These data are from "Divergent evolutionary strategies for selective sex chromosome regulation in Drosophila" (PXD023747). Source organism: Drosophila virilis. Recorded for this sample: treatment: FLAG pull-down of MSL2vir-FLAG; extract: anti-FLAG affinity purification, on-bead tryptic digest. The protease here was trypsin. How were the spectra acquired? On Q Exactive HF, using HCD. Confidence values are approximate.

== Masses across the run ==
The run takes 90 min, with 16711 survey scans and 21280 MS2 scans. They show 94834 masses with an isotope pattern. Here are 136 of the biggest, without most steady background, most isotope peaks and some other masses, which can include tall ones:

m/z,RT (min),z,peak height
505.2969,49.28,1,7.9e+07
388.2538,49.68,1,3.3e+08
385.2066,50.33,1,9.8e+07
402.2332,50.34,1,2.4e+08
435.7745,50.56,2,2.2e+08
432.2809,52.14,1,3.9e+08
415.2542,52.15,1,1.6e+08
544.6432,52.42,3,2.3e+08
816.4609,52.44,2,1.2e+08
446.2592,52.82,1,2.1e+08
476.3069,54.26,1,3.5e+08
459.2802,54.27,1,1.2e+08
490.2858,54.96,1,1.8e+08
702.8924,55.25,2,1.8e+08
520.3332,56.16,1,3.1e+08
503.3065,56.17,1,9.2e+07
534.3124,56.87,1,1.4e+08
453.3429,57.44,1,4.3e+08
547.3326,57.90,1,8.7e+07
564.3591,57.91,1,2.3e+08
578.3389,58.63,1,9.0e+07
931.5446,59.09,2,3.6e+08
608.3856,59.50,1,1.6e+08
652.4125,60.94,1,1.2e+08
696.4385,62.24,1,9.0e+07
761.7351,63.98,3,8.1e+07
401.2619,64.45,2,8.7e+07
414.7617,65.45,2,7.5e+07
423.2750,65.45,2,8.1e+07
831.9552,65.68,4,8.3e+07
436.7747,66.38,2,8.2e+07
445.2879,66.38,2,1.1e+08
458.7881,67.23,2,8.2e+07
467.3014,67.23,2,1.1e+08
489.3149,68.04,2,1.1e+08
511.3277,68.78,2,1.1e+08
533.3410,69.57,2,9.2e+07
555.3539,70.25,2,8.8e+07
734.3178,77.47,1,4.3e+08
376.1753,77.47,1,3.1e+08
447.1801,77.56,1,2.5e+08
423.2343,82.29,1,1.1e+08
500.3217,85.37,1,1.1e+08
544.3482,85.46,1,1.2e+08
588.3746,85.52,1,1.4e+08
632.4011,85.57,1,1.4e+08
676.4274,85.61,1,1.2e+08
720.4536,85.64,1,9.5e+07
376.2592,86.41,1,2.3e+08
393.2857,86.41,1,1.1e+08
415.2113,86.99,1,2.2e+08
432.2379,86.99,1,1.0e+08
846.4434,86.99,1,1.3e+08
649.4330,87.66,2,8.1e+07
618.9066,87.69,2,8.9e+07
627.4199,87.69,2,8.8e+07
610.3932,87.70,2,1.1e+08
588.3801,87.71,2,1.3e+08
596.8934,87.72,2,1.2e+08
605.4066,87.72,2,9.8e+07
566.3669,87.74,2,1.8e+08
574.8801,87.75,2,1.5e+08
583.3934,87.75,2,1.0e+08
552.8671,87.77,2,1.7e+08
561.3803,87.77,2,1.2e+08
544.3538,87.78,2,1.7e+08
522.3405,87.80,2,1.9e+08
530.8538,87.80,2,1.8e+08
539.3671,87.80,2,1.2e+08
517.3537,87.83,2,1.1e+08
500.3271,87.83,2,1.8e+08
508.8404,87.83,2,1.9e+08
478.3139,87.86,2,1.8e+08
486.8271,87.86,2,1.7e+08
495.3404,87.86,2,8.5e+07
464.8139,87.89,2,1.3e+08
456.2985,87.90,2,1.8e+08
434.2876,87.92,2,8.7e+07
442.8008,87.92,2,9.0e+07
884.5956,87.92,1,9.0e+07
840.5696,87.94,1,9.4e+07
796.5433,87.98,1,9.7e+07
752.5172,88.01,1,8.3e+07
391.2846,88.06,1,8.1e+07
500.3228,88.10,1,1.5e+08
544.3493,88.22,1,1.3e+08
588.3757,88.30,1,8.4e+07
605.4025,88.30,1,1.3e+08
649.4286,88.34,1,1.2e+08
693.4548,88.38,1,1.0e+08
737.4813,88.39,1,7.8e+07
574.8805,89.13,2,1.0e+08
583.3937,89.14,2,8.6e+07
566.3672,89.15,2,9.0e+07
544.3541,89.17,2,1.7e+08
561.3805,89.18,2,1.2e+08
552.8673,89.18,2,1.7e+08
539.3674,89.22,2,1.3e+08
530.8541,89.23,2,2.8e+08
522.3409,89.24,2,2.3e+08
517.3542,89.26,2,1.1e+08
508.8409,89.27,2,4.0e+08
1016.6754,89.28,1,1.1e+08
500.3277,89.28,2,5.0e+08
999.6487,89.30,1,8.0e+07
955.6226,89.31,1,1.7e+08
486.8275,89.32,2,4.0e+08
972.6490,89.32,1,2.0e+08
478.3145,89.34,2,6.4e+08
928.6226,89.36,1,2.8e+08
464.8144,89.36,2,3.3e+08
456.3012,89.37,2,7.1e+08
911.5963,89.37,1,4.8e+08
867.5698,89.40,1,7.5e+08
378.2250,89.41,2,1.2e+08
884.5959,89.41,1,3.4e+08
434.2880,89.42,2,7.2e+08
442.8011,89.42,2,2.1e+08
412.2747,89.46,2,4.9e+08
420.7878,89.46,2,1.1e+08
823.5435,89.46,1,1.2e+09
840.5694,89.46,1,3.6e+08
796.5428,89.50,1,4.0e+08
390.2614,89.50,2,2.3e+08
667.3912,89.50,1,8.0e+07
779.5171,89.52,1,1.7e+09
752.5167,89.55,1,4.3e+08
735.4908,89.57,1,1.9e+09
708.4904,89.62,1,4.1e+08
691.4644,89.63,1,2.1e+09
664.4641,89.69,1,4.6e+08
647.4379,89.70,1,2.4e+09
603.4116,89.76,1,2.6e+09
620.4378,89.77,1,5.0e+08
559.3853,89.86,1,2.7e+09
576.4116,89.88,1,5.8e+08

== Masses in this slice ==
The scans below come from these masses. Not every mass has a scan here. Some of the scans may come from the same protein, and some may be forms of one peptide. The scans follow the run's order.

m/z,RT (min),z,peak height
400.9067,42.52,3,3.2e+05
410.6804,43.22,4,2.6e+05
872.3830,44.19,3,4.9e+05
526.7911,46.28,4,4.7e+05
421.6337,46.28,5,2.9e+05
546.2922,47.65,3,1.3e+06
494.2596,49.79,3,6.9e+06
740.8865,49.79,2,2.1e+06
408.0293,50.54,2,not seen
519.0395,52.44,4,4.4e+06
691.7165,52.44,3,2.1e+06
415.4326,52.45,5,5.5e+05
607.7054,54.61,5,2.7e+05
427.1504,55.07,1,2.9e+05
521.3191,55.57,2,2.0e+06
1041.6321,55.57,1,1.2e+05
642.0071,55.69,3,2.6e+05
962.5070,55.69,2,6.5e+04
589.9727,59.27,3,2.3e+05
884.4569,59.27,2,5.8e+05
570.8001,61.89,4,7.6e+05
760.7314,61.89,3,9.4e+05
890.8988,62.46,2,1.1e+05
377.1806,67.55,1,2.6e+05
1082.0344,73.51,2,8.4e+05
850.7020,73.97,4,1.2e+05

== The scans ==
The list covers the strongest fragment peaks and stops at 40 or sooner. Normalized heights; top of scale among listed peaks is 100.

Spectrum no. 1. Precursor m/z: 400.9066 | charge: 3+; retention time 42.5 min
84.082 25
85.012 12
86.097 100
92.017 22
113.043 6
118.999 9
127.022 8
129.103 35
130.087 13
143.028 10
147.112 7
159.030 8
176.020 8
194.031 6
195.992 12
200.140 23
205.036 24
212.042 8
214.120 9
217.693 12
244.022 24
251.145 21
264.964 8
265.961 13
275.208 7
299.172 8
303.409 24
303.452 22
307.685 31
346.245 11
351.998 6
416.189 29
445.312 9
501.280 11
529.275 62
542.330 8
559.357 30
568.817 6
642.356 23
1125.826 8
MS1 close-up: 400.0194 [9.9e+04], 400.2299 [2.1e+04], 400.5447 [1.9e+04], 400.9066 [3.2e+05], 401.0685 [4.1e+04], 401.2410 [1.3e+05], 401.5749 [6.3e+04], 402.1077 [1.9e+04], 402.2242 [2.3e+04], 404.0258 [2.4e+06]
Annotation: 147.112 -> y1 +K | 275.208 -> y2 +K | 346.245 -> y3 +A | 445.312 -> y4 +V | 559.357 -> y5 +N | 416.189 -> b4 | 529.275 -> b5 +L | 642.356 -> b6 +I | 129.103 -> y1-H2O | 130.087 -> y1-NH3 | 542.330 -> y5-NH3 | 501.280 -> a5 | 200.140 -> internal AK | 214.120 -> internal NV | 84.082 -> immonium K-NH3 | 86.097 -> immonium L/I
Best match: SGRDLINVAKK (confident)

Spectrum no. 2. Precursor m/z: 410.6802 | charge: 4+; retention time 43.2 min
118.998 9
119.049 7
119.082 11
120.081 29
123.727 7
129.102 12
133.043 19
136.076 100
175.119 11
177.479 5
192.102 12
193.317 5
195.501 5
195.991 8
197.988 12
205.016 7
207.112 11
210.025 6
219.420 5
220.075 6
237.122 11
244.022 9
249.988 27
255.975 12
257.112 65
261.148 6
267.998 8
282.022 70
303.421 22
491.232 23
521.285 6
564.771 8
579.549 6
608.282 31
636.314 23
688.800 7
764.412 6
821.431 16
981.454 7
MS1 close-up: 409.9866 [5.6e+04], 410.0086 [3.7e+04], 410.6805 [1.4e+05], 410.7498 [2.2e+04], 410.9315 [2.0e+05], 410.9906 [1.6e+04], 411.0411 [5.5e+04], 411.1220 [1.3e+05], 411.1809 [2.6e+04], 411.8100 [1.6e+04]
Annotation: 175.119 -> y1 +R | 521.285 -> y4 +SMK | 261.148 -> y4^2 | 636.314 -> y5 +D | 764.412 -> y6 +K | 821.431 -> y7 +G | 981.454 -> y8 +C(+57.02) | 491.232 -> y8^2 | 564.771 -> y9^2 +F | 608.282 -> y10^2 +S | 237.122 -> a2 | 120.081 -> immonium F | 133.043 -> immonium C(cam) | 136.076 -> immonium Y
Best match: YTC(+57.02)SFC(+57.02)GKDSMKR (confident)

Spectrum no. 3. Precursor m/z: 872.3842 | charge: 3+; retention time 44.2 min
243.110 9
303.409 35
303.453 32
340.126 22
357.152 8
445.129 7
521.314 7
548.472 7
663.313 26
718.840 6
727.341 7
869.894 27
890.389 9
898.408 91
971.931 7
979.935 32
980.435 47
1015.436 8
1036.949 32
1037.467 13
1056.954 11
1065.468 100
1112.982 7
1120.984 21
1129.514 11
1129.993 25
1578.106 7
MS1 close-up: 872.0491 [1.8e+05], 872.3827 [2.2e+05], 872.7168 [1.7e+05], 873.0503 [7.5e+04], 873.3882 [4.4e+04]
Annotation: 663.313 -> y12^2 | 727.341 -> y13^2 +Q | 869.894 -> y16^2 +GNN | 898.408 -> y17^2 +G | 979.935 -> y18^2 +Y | 1036.949 -> y19^2 +N | 1065.468 -> y20^2 +G | 1129.514 -> y21^2 +Q | 243.110 -> b4 | 357.152 -> b5 +N | 1056.954 -> y20-NH3^2 | 1120.984 -> y21-NH3^2 | 340.126 -> b5-NH3 | 1129.993 -> b24-H2O^2 | 980.435 -> y18^2+i
Best match: AGGGNQGNYGGNNQGFNNGGGNNRRY at M+1 (probable)

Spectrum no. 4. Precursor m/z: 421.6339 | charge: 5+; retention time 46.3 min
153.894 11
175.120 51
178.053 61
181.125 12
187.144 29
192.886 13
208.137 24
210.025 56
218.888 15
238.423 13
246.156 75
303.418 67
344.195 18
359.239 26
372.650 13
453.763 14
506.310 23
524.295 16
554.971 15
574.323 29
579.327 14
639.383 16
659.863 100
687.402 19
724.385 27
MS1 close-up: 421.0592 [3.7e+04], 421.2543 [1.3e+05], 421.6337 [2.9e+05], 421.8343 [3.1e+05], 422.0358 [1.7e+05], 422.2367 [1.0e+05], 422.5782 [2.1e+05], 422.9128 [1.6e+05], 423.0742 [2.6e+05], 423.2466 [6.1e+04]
Annotation: 175.120 -> y1 +R | 246.156 -> y2 +A | 359.239 -> y3 +I | 506.310 -> y4 +F | 659.863 -> y11^2 | 724.385 -> y12^2 +E | 344.195 -> b4 | 639.383 -> b7-H2O
Best match: GGKTVTIEPHRHEGVFIAR (probable)

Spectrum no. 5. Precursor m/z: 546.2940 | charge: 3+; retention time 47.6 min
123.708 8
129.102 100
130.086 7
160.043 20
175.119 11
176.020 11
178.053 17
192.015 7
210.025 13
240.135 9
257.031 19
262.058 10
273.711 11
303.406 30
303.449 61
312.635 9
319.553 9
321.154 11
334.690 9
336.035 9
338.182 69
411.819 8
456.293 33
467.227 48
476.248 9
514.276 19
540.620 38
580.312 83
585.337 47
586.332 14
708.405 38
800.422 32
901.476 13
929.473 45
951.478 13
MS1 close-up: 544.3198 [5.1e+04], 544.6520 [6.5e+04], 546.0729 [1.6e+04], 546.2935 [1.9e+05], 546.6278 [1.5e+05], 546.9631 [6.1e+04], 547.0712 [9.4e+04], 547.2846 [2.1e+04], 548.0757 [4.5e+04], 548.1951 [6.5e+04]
Annotation: 175.119 -> y1 +R | 338.182 -> y2 +Y | 467.227 -> y3 +E | 580.312 -> y4 +I | 708.405 -> y5 +K | 951.478 -> y8 +GGE | 476.248 -> y8^2 | 456.293 -> b4 | 585.337 -> b5 +E | 800.422 -> b8 +TGG | 929.473 -> b9 +E | 321.154 -> y2-NH3 | 334.690 -> b6-H2O^2 | 901.476 -> a9 | 540.620 -> prec-NH3^3
Best match: RISVETGGEKIEYR (confident)

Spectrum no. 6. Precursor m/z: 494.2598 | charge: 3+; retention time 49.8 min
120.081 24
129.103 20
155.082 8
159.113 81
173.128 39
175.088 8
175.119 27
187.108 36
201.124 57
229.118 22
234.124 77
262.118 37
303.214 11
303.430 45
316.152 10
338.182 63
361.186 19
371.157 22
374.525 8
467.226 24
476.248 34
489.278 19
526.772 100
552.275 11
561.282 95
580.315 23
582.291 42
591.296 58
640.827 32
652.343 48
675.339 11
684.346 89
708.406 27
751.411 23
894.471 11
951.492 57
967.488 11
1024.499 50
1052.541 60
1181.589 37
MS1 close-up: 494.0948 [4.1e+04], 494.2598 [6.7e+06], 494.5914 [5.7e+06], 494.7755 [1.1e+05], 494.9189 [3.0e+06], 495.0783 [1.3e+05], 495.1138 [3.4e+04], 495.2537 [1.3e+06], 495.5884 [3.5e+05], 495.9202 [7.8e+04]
Compared with scan 5, this peptide measures about 156.10 Da lighter. The peaks in common include that scan's y1, y2, y3, y4, y5, y8 and y8^2.
Annotation: 175.119 -> y1 +R | 338.182 -> y2 +Y | 467.226 -> y3 +E | 580.315 -> y4 +I | 708.406 -> y5 +K | 894.471 -> y7 +GE | 951.492 -> y8 +G | 476.248 -> y8^2 | 1052.541 -> y9 +T | 526.772 -> y9^2 | 1181.589 -> y10 +E | 591.296 -> y10^2 | 640.827 -> y11^2 +V | 684.346 -> y12^2 +S | 201.124 -> b2 +IS | 582.291 -> y10-H2O^2 | 675.339 -> y12-H2O^2 | 173.128 -> a2 | 159.113 -> internal SV-CO | 187.108 -> internal SV | 229.118 -> internal VE | 316.152 -> internal SVE
Best match: ISVETGGEKIEYR (confident)
Further peaks fit a co-eluting peptide: NFVPGSEVYGEKR, 3+, precursor 494.58. Ions: 262.118 -> b2 | 303.214 -> y2 | 361.186 -> b3 | 489.278 -> y4 | 652.343 -> y5 | 751.411 -> y6 | 967.488 -> y8

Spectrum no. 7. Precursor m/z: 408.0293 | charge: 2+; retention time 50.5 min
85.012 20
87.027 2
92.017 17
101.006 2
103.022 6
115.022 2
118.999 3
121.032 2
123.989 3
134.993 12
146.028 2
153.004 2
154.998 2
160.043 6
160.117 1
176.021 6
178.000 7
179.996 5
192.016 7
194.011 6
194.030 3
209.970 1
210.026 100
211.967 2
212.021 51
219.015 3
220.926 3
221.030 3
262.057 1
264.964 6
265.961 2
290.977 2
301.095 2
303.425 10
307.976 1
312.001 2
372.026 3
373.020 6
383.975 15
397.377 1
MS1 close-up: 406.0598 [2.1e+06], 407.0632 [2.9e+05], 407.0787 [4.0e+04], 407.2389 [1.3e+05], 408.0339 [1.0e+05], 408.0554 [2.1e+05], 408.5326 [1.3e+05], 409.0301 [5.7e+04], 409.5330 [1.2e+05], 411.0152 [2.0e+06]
Annotation: none
Best match: unassigned

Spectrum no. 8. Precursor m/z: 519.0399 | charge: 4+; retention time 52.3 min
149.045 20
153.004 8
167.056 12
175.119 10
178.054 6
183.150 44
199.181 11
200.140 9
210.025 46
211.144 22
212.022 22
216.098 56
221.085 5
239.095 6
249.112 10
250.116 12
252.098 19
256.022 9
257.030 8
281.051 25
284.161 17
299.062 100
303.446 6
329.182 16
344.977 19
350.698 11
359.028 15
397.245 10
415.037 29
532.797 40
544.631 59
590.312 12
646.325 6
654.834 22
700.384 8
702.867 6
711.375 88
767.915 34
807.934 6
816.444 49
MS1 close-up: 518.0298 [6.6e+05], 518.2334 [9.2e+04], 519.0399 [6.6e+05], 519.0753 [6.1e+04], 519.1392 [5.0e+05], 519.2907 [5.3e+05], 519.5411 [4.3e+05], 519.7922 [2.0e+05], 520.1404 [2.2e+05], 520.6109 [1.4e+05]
Annotation: 175.119 -> y1 +R | 700.384 -> y5 | 350.698 -> y5^2 | 532.797 -> y8^2 +ARH | 590.312 -> y9^2 +D | 654.834 -> y10^2 +E | 711.375 -> y11^2 +I | 767.915 -> y12^2 +I | 816.444 -> y13^2 +P | 544.631 -> y13^3 | 216.098 -> b2 +TN | 329.182 -> b3 +I | 702.867 -> y11-NH3^2 | 807.934 -> y13-NH3^2 | 183.150 -> internal IP-CO | 211.144 -> internal IP
Best match: TNIIPIIEDARHPHKYR (confident)

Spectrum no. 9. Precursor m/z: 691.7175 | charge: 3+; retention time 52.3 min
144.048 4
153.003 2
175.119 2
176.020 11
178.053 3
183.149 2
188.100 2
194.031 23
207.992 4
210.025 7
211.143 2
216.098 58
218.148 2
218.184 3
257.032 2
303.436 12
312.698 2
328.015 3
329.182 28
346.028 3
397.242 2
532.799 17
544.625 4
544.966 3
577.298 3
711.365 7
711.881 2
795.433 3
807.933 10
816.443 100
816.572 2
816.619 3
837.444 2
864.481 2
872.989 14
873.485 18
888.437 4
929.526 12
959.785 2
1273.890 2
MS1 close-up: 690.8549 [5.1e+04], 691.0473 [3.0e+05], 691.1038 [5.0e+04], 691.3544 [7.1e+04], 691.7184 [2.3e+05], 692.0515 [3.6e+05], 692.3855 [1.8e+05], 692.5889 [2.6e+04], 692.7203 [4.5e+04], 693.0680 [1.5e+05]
The same neutral mass as scan 8, at another charge and at about the same time. The peaks in common include that scan's b2, b3, y1, y8^2 and y13^2.
Annotation: 175.119 -> y1 +R | 837.444 -> y6 | 532.799 -> y8^2 +AR | 816.443 -> y13^2 | 872.989 -> y14^2 +I | 929.526 -> y15^2 +I | 216.098 -> b2 +TN | 329.182 -> b3 +I | 807.933 -> y13-NH3^2 | 795.433 -> b14-H2O^2 | 183.149 -> internal IP-CO | 211.143 -> internal IP | 873.485 -> y14^2+i
Best match: TNIIPIIEDARHPHKYR (probable)

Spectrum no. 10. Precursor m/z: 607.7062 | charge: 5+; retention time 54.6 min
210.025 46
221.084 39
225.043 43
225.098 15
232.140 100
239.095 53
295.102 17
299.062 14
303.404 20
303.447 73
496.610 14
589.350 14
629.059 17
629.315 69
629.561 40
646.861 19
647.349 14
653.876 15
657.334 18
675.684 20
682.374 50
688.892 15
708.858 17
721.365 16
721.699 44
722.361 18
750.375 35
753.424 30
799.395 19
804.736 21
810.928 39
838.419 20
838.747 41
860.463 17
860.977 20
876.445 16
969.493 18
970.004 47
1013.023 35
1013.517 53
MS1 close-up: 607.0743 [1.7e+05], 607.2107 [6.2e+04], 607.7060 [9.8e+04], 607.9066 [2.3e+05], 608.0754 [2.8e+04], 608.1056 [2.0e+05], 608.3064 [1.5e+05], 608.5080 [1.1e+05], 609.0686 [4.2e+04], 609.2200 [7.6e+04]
Annotation: 232.140 -> y2 +GR | 589.350 -> y10^2 | 688.892 -> y12^2 +AQ | 753.424 -> y13^2 +E | 810.928 -> y14^2 +D | 860.463 -> y15^2 +V | 969.493 -> y17^2 +SM | 1013.023 -> y18^2 +S | 675.684 -> y18^3 | 721.365 -> y19^3 +H | 750.375 -> y20^3 +S | 804.736 -> y21^3 +Y | 838.419 -> y22^3 +T | 838.747 -> y22^3+i | 1013.517 -> y18^2+i
Best match: GFGFITYSHSSMVDEAQKARPHKIDGR (probable)

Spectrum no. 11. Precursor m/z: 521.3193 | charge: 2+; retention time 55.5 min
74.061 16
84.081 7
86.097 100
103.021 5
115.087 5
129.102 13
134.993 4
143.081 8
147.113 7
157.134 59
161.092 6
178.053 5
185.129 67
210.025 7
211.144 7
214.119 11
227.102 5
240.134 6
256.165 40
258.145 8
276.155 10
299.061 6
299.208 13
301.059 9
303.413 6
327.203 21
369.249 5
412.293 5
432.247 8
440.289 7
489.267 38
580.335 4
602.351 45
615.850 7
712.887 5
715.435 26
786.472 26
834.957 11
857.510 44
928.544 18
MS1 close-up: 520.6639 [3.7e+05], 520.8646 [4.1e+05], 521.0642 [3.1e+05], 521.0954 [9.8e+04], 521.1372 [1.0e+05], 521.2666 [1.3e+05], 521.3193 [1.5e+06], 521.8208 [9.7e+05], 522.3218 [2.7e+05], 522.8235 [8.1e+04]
Annotation: 147.113 -> y1 +K | 276.155 -> y2 +E | 432.247 -> y4 +GV | 489.267 -> y5 +G | 602.351 -> y6 +L | 715.435 -> y7 +I | 786.472 -> y8 +A | 857.510 -> y9 +A | 928.544 -> y10 +A | 185.129 -> b2 +LA | 256.165 -> b3 +A | 327.203 -> b4 +A | 440.289 -> b5 +I | 129.102 -> y1-H2O | 258.145 -> y2-H2O | 157.134 -> a2 | 299.208 -> a4 | 412.293 -> a5 | 115.087 -> internal AA-CO | 143.081 -> internal AA | 214.119 -> internal AAA | 369.249 -> internal AAIL | 84.081 -> immonium K-NH3 | 86.097 -> immonium L/I
Best match: LAAAILGGVEK (confident)

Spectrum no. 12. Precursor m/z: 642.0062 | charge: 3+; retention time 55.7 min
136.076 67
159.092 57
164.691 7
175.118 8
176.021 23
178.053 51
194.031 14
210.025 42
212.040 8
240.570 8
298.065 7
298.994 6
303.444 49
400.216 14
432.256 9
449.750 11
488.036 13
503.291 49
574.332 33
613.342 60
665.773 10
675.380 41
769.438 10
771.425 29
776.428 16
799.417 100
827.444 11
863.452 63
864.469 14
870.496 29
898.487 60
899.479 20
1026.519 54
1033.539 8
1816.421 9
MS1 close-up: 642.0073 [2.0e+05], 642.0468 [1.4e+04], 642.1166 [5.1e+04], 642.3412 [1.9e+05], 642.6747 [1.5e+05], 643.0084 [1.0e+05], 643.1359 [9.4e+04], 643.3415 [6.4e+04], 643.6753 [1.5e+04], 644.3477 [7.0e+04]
Annotation: 175.118 -> y1 +R | 432.256 -> y4 +ASV | 503.291 -> y5 +A | 574.332 -> y6 +A | 675.380 -> y7 +T | 776.428 -> y8 +T | 863.452 -> y9 +S | 1026.519 -> y10 +Y | 613.342 -> b7 | 799.417 -> b8 +W | 400.216 -> b8^2 | 898.487 -> b9 +V | 449.750 -> b9^2 | 771.425 -> a8 | 870.496 -> a9 | 136.076 -> immonium Y | 159.092 -> immonium W
Best match: RTVAGGAWVYSTTAAASVR (confident)

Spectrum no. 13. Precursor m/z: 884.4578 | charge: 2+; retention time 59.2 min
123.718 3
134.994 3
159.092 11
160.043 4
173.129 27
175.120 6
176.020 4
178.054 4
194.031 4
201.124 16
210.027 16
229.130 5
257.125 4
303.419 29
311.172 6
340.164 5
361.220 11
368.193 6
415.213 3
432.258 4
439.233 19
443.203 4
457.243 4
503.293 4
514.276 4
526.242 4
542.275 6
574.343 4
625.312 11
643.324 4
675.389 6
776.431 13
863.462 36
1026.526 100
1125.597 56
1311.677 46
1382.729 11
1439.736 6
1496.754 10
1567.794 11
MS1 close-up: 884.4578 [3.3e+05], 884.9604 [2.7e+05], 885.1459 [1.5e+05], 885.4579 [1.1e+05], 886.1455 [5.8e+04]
Compared with scan 12, this peptide measures about 156.10 Da lighter. Recurring here: scan 12's y1, y4, y5, y7, y8, y9 and y10. Moved by the same mass: scan 12's b7 to 457.243 (b6 here), b8 to 643.324 (b7 here).
Annotation: 175.120 -> y1 +R | 361.220 -> y3 +SV | 432.258 -> y4 +A | 503.293 -> y5 +A | 675.389 -> y7 +TA | 776.431 -> y8 +T | 863.462 -> y9 +S | 1026.526 -> y10 +Y | 1125.597 -> y11 +V | 1311.677 -> y12 +W | 1439.736 -> y14 +GA | 1496.754 -> y15 +G | 1567.794 -> y16 +A | 201.124 -> b2 +TV | 457.243 -> b6 | 643.324 -> b7 +W | 311.172 -> b4-H2O | 368.193 -> b5-H2O | 439.233 -> b6-H2O | 625.312 -> b7-H2O | 173.129 -> a2 | 257.125 -> internal AGGA | 159.092 -> immonium W
Best match: TVAGGAWVYSTTAAASVR (confident)

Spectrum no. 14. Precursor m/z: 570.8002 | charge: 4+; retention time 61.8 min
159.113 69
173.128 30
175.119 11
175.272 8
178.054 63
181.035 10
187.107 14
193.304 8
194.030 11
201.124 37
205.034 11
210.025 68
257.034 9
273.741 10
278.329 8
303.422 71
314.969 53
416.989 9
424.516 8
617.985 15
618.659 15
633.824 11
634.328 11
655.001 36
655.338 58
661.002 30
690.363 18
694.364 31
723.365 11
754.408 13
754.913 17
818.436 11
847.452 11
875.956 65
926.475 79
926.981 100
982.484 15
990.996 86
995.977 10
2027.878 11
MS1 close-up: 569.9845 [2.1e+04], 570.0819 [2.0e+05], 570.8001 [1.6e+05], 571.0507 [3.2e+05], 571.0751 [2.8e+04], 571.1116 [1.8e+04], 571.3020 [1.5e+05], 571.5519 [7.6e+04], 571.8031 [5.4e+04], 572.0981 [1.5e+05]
Against scan 6, this peptide measures about 799.41 Da heavier. The peaks in common include scan 6's b2 and y1. Shifted by that mass, divided by the ion's charge: that scan's y8^2 to 875.956 (y14^2 here), y9^2 to 926.475 (y15^2 here), y10^2 to 990.996 (y16^2 here).
Annotation: 175.119 -> y1 +R | 818.436 -> y6 | 633.824 -> y9^2 +EYR | 690.363 -> y10^2 +I | 754.408 -> y11^2 +K | 847.452 -> y13^2 +GE | 875.956 -> y14^2 +G | 926.475 -> y15^2 +T | 617.985 -> y15^3 | 990.996 -> y16^2 +E | 661.002 -> y16^3 | 201.124 -> b2 +IS | 982.484 -> y16-NH3^2 | 723.365 -> b13-NH3^2 | 173.128 -> a2 | 634.328 -> y9^2+i | 754.913 -> y11^2+i | 926.981 -> y15^2+i
Best match: ISVETGGEKIEYRVWNPFR (confident)

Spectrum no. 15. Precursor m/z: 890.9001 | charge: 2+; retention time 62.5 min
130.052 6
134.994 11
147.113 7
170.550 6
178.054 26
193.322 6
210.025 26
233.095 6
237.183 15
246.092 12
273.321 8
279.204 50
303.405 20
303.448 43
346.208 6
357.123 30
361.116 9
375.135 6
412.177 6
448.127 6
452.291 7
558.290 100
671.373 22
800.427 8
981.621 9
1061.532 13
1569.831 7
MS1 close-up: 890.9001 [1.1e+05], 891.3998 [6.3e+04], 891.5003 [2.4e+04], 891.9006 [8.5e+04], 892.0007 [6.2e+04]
Annotation: 147.113 -> y1 +K | 346.208 -> y3 +AQ | 558.290 -> y5 +PD | 671.373 -> y6 +I | 800.427 -> y7 +E | 1061.532 -> y9 +NF | 375.135 -> b3 +EMN | 357.123 -> b3-H2O | 233.095 -> a2 | 246.092 -> internal MN | 361.116 -> internal NMD
Best match: EMNMDVNFEIPDAQK (confident)

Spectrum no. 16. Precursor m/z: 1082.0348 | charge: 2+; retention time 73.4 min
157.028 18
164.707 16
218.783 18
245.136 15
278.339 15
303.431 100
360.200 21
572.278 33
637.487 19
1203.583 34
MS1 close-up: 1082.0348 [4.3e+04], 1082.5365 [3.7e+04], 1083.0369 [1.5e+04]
Annotation: 360.200 -> y3 +QGR | 572.278 -> y5 +PD | 1203.583 -> y11 | 245.136 -> b2 +ML
Best match: MLVGMVDTIFADVAQPDQGR (possible)

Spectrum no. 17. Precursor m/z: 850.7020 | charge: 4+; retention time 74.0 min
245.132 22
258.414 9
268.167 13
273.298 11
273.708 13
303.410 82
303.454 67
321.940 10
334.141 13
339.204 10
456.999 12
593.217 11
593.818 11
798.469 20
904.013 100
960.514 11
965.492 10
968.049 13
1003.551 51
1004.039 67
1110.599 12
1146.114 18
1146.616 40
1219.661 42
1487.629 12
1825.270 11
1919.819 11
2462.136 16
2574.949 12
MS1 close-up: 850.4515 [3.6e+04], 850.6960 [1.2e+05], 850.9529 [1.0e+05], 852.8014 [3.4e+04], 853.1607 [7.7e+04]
Annotation: 904.013 -> y16^2 | 968.049 -> y17^2 +Q | 1003.551 -> y18^2 +A | 1110.599 -> y20^2 +DV | 1146.114 -> y21^2 +A | 1219.661 -> y22^2 +F | 245.132 -> b2 +ML | 334.141 -> internal FAD | 1146.616 -> y21^2+i
Best match: MLVGMVDTIFADVAQPDQGRIVALNAQHFLK at M+2 (possible)

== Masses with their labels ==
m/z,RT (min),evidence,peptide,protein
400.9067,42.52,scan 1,SGRDLINVAKK,rRNA 2'-O-methyltransferase fibrillarin (B4LL69)
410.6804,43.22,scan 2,YTC(+57.02)SFC(+57.02)GKDSMKR,60S ribosomal protein L37a (B4LUF1)
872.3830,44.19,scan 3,AGGGNQGNYGGNNQGFNNGGGNNRRY at M+1,"Uncharacterized protein, isoform A (B4LWP1)"
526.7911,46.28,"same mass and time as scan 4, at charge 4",GGKTVTIEPHRHEGVFIAR,rRNA 2'-O-methyltransferase fibrillarin (B4LL69)
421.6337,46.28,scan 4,GGKTVTIEPHRHEGVFIAR,rRNA 2'-O-methyltransferase fibrillarin (B4LL69)
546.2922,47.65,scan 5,RISVETGGEKIEYR,rRNA 2'-O-methyltransferase fibrillarin (B4LL69)
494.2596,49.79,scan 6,ISVETGGEKIEYR,rRNA 2'-O-methyltransferase fibrillarin (B4LL69)
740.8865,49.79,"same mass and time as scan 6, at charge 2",ISVETGGEKIEYR,rRNA 2'-O-methyltransferase fibrillarin (B4LL69)
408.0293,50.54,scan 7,no label,-
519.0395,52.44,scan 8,TNIIPIIEDARHPHKYR,rRNA 2'-O-methyltransferase fibrillarin (B4LL69)
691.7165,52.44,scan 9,TNIIPIIEDARHPHKYR,rRNA 2'-O-methyltransferase fibrillarin (B4LL69)
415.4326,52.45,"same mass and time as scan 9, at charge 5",TNIIPIIEDARHPHKYR,rRNA 2'-O-methyltransferase fibrillarin (B4LL69)
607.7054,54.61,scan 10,GFGFITYSHSSMVDEAQKARPHKIDGR,"Uncharacterized protein, isoform A (B4LWP1)"
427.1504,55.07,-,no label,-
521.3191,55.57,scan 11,LAAAILGGVEK,rRNA 2'-O-methyltransferase fibrillarin (B4LL69)
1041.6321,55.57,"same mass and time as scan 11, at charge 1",LAAAILGGVEK,rRNA 2'-O-methyltransferase fibrillarin (B4LL69)
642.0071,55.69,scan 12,RTVAGGAWVYSTTAAASVR,60S ribosomal protein L37a (B4LUF1)
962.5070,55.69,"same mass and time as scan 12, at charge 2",RTVAGGAWVYSTTAAASVR,60S ribosomal protein L37a (B4LUF1)
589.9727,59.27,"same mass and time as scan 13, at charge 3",TVAGGAWVYSTTAAASVR,60S ribosomal protein L37a (B4LUF1)
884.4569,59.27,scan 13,TVAGGAWVYSTTAAASVR,60S ribosomal protein L37a (B4LUF1)
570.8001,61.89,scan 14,ISVETGGEKIEYRVWNPFR,rRNA 2'-O-methyltransferase fibrillarin (B4LL69)
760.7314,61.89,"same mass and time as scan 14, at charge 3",ISVETGGEKIEYRVWNPFR,rRNA 2'-O-methyltransferase fibrillarin (B4LL69)
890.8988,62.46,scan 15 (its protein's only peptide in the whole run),EMNMDVNFEIPDAQK,"Succinate--CoA ligase [ADP-forming] subunit beta, mitochondrial (A0A0Q9WFA8) (rests on one peptide)"
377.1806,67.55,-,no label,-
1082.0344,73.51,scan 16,MLVGMVDTIFADVAQPDQGR (uncertain),"rRNA 2'-O-methyltransferase fibrillarin (B4LL69), if the peptide is right"
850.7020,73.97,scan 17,MLVGMVDTIFADVAQPDQGRIVALNAQHFLK at M+2 (uncertain),"rRNA 2'-O-methyltransferase fibrillarin (B4LL69), if the peptide is right"

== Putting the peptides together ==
- Scans 1, 4, 5, 6, 8, 9, 11 and 14: 7 peptides of rRNA 2'-O-methyltransferase fibrillarin (Dvir\GJ21690, B4LL69). These scans cover residues 98-116, 138-157, 160-170, 212-222 and 224-240 of its 335 residues. Scans 16 and 17 may belong here too.
- Scans 2, 12 and 13: 3 peptides of 60S ribosomal protein L37a (Dvir\GJ17297, B4LUF1). These scans cover residues 37-49 and 62-80 of its 92 residues.
- Scans 3 and 10: 2 peptides of Uncharacterized protein, isoform A (Dvir\GJ22934, B4LWP1). These scans cover residues 69-95 and 330-355 of its 355 residues.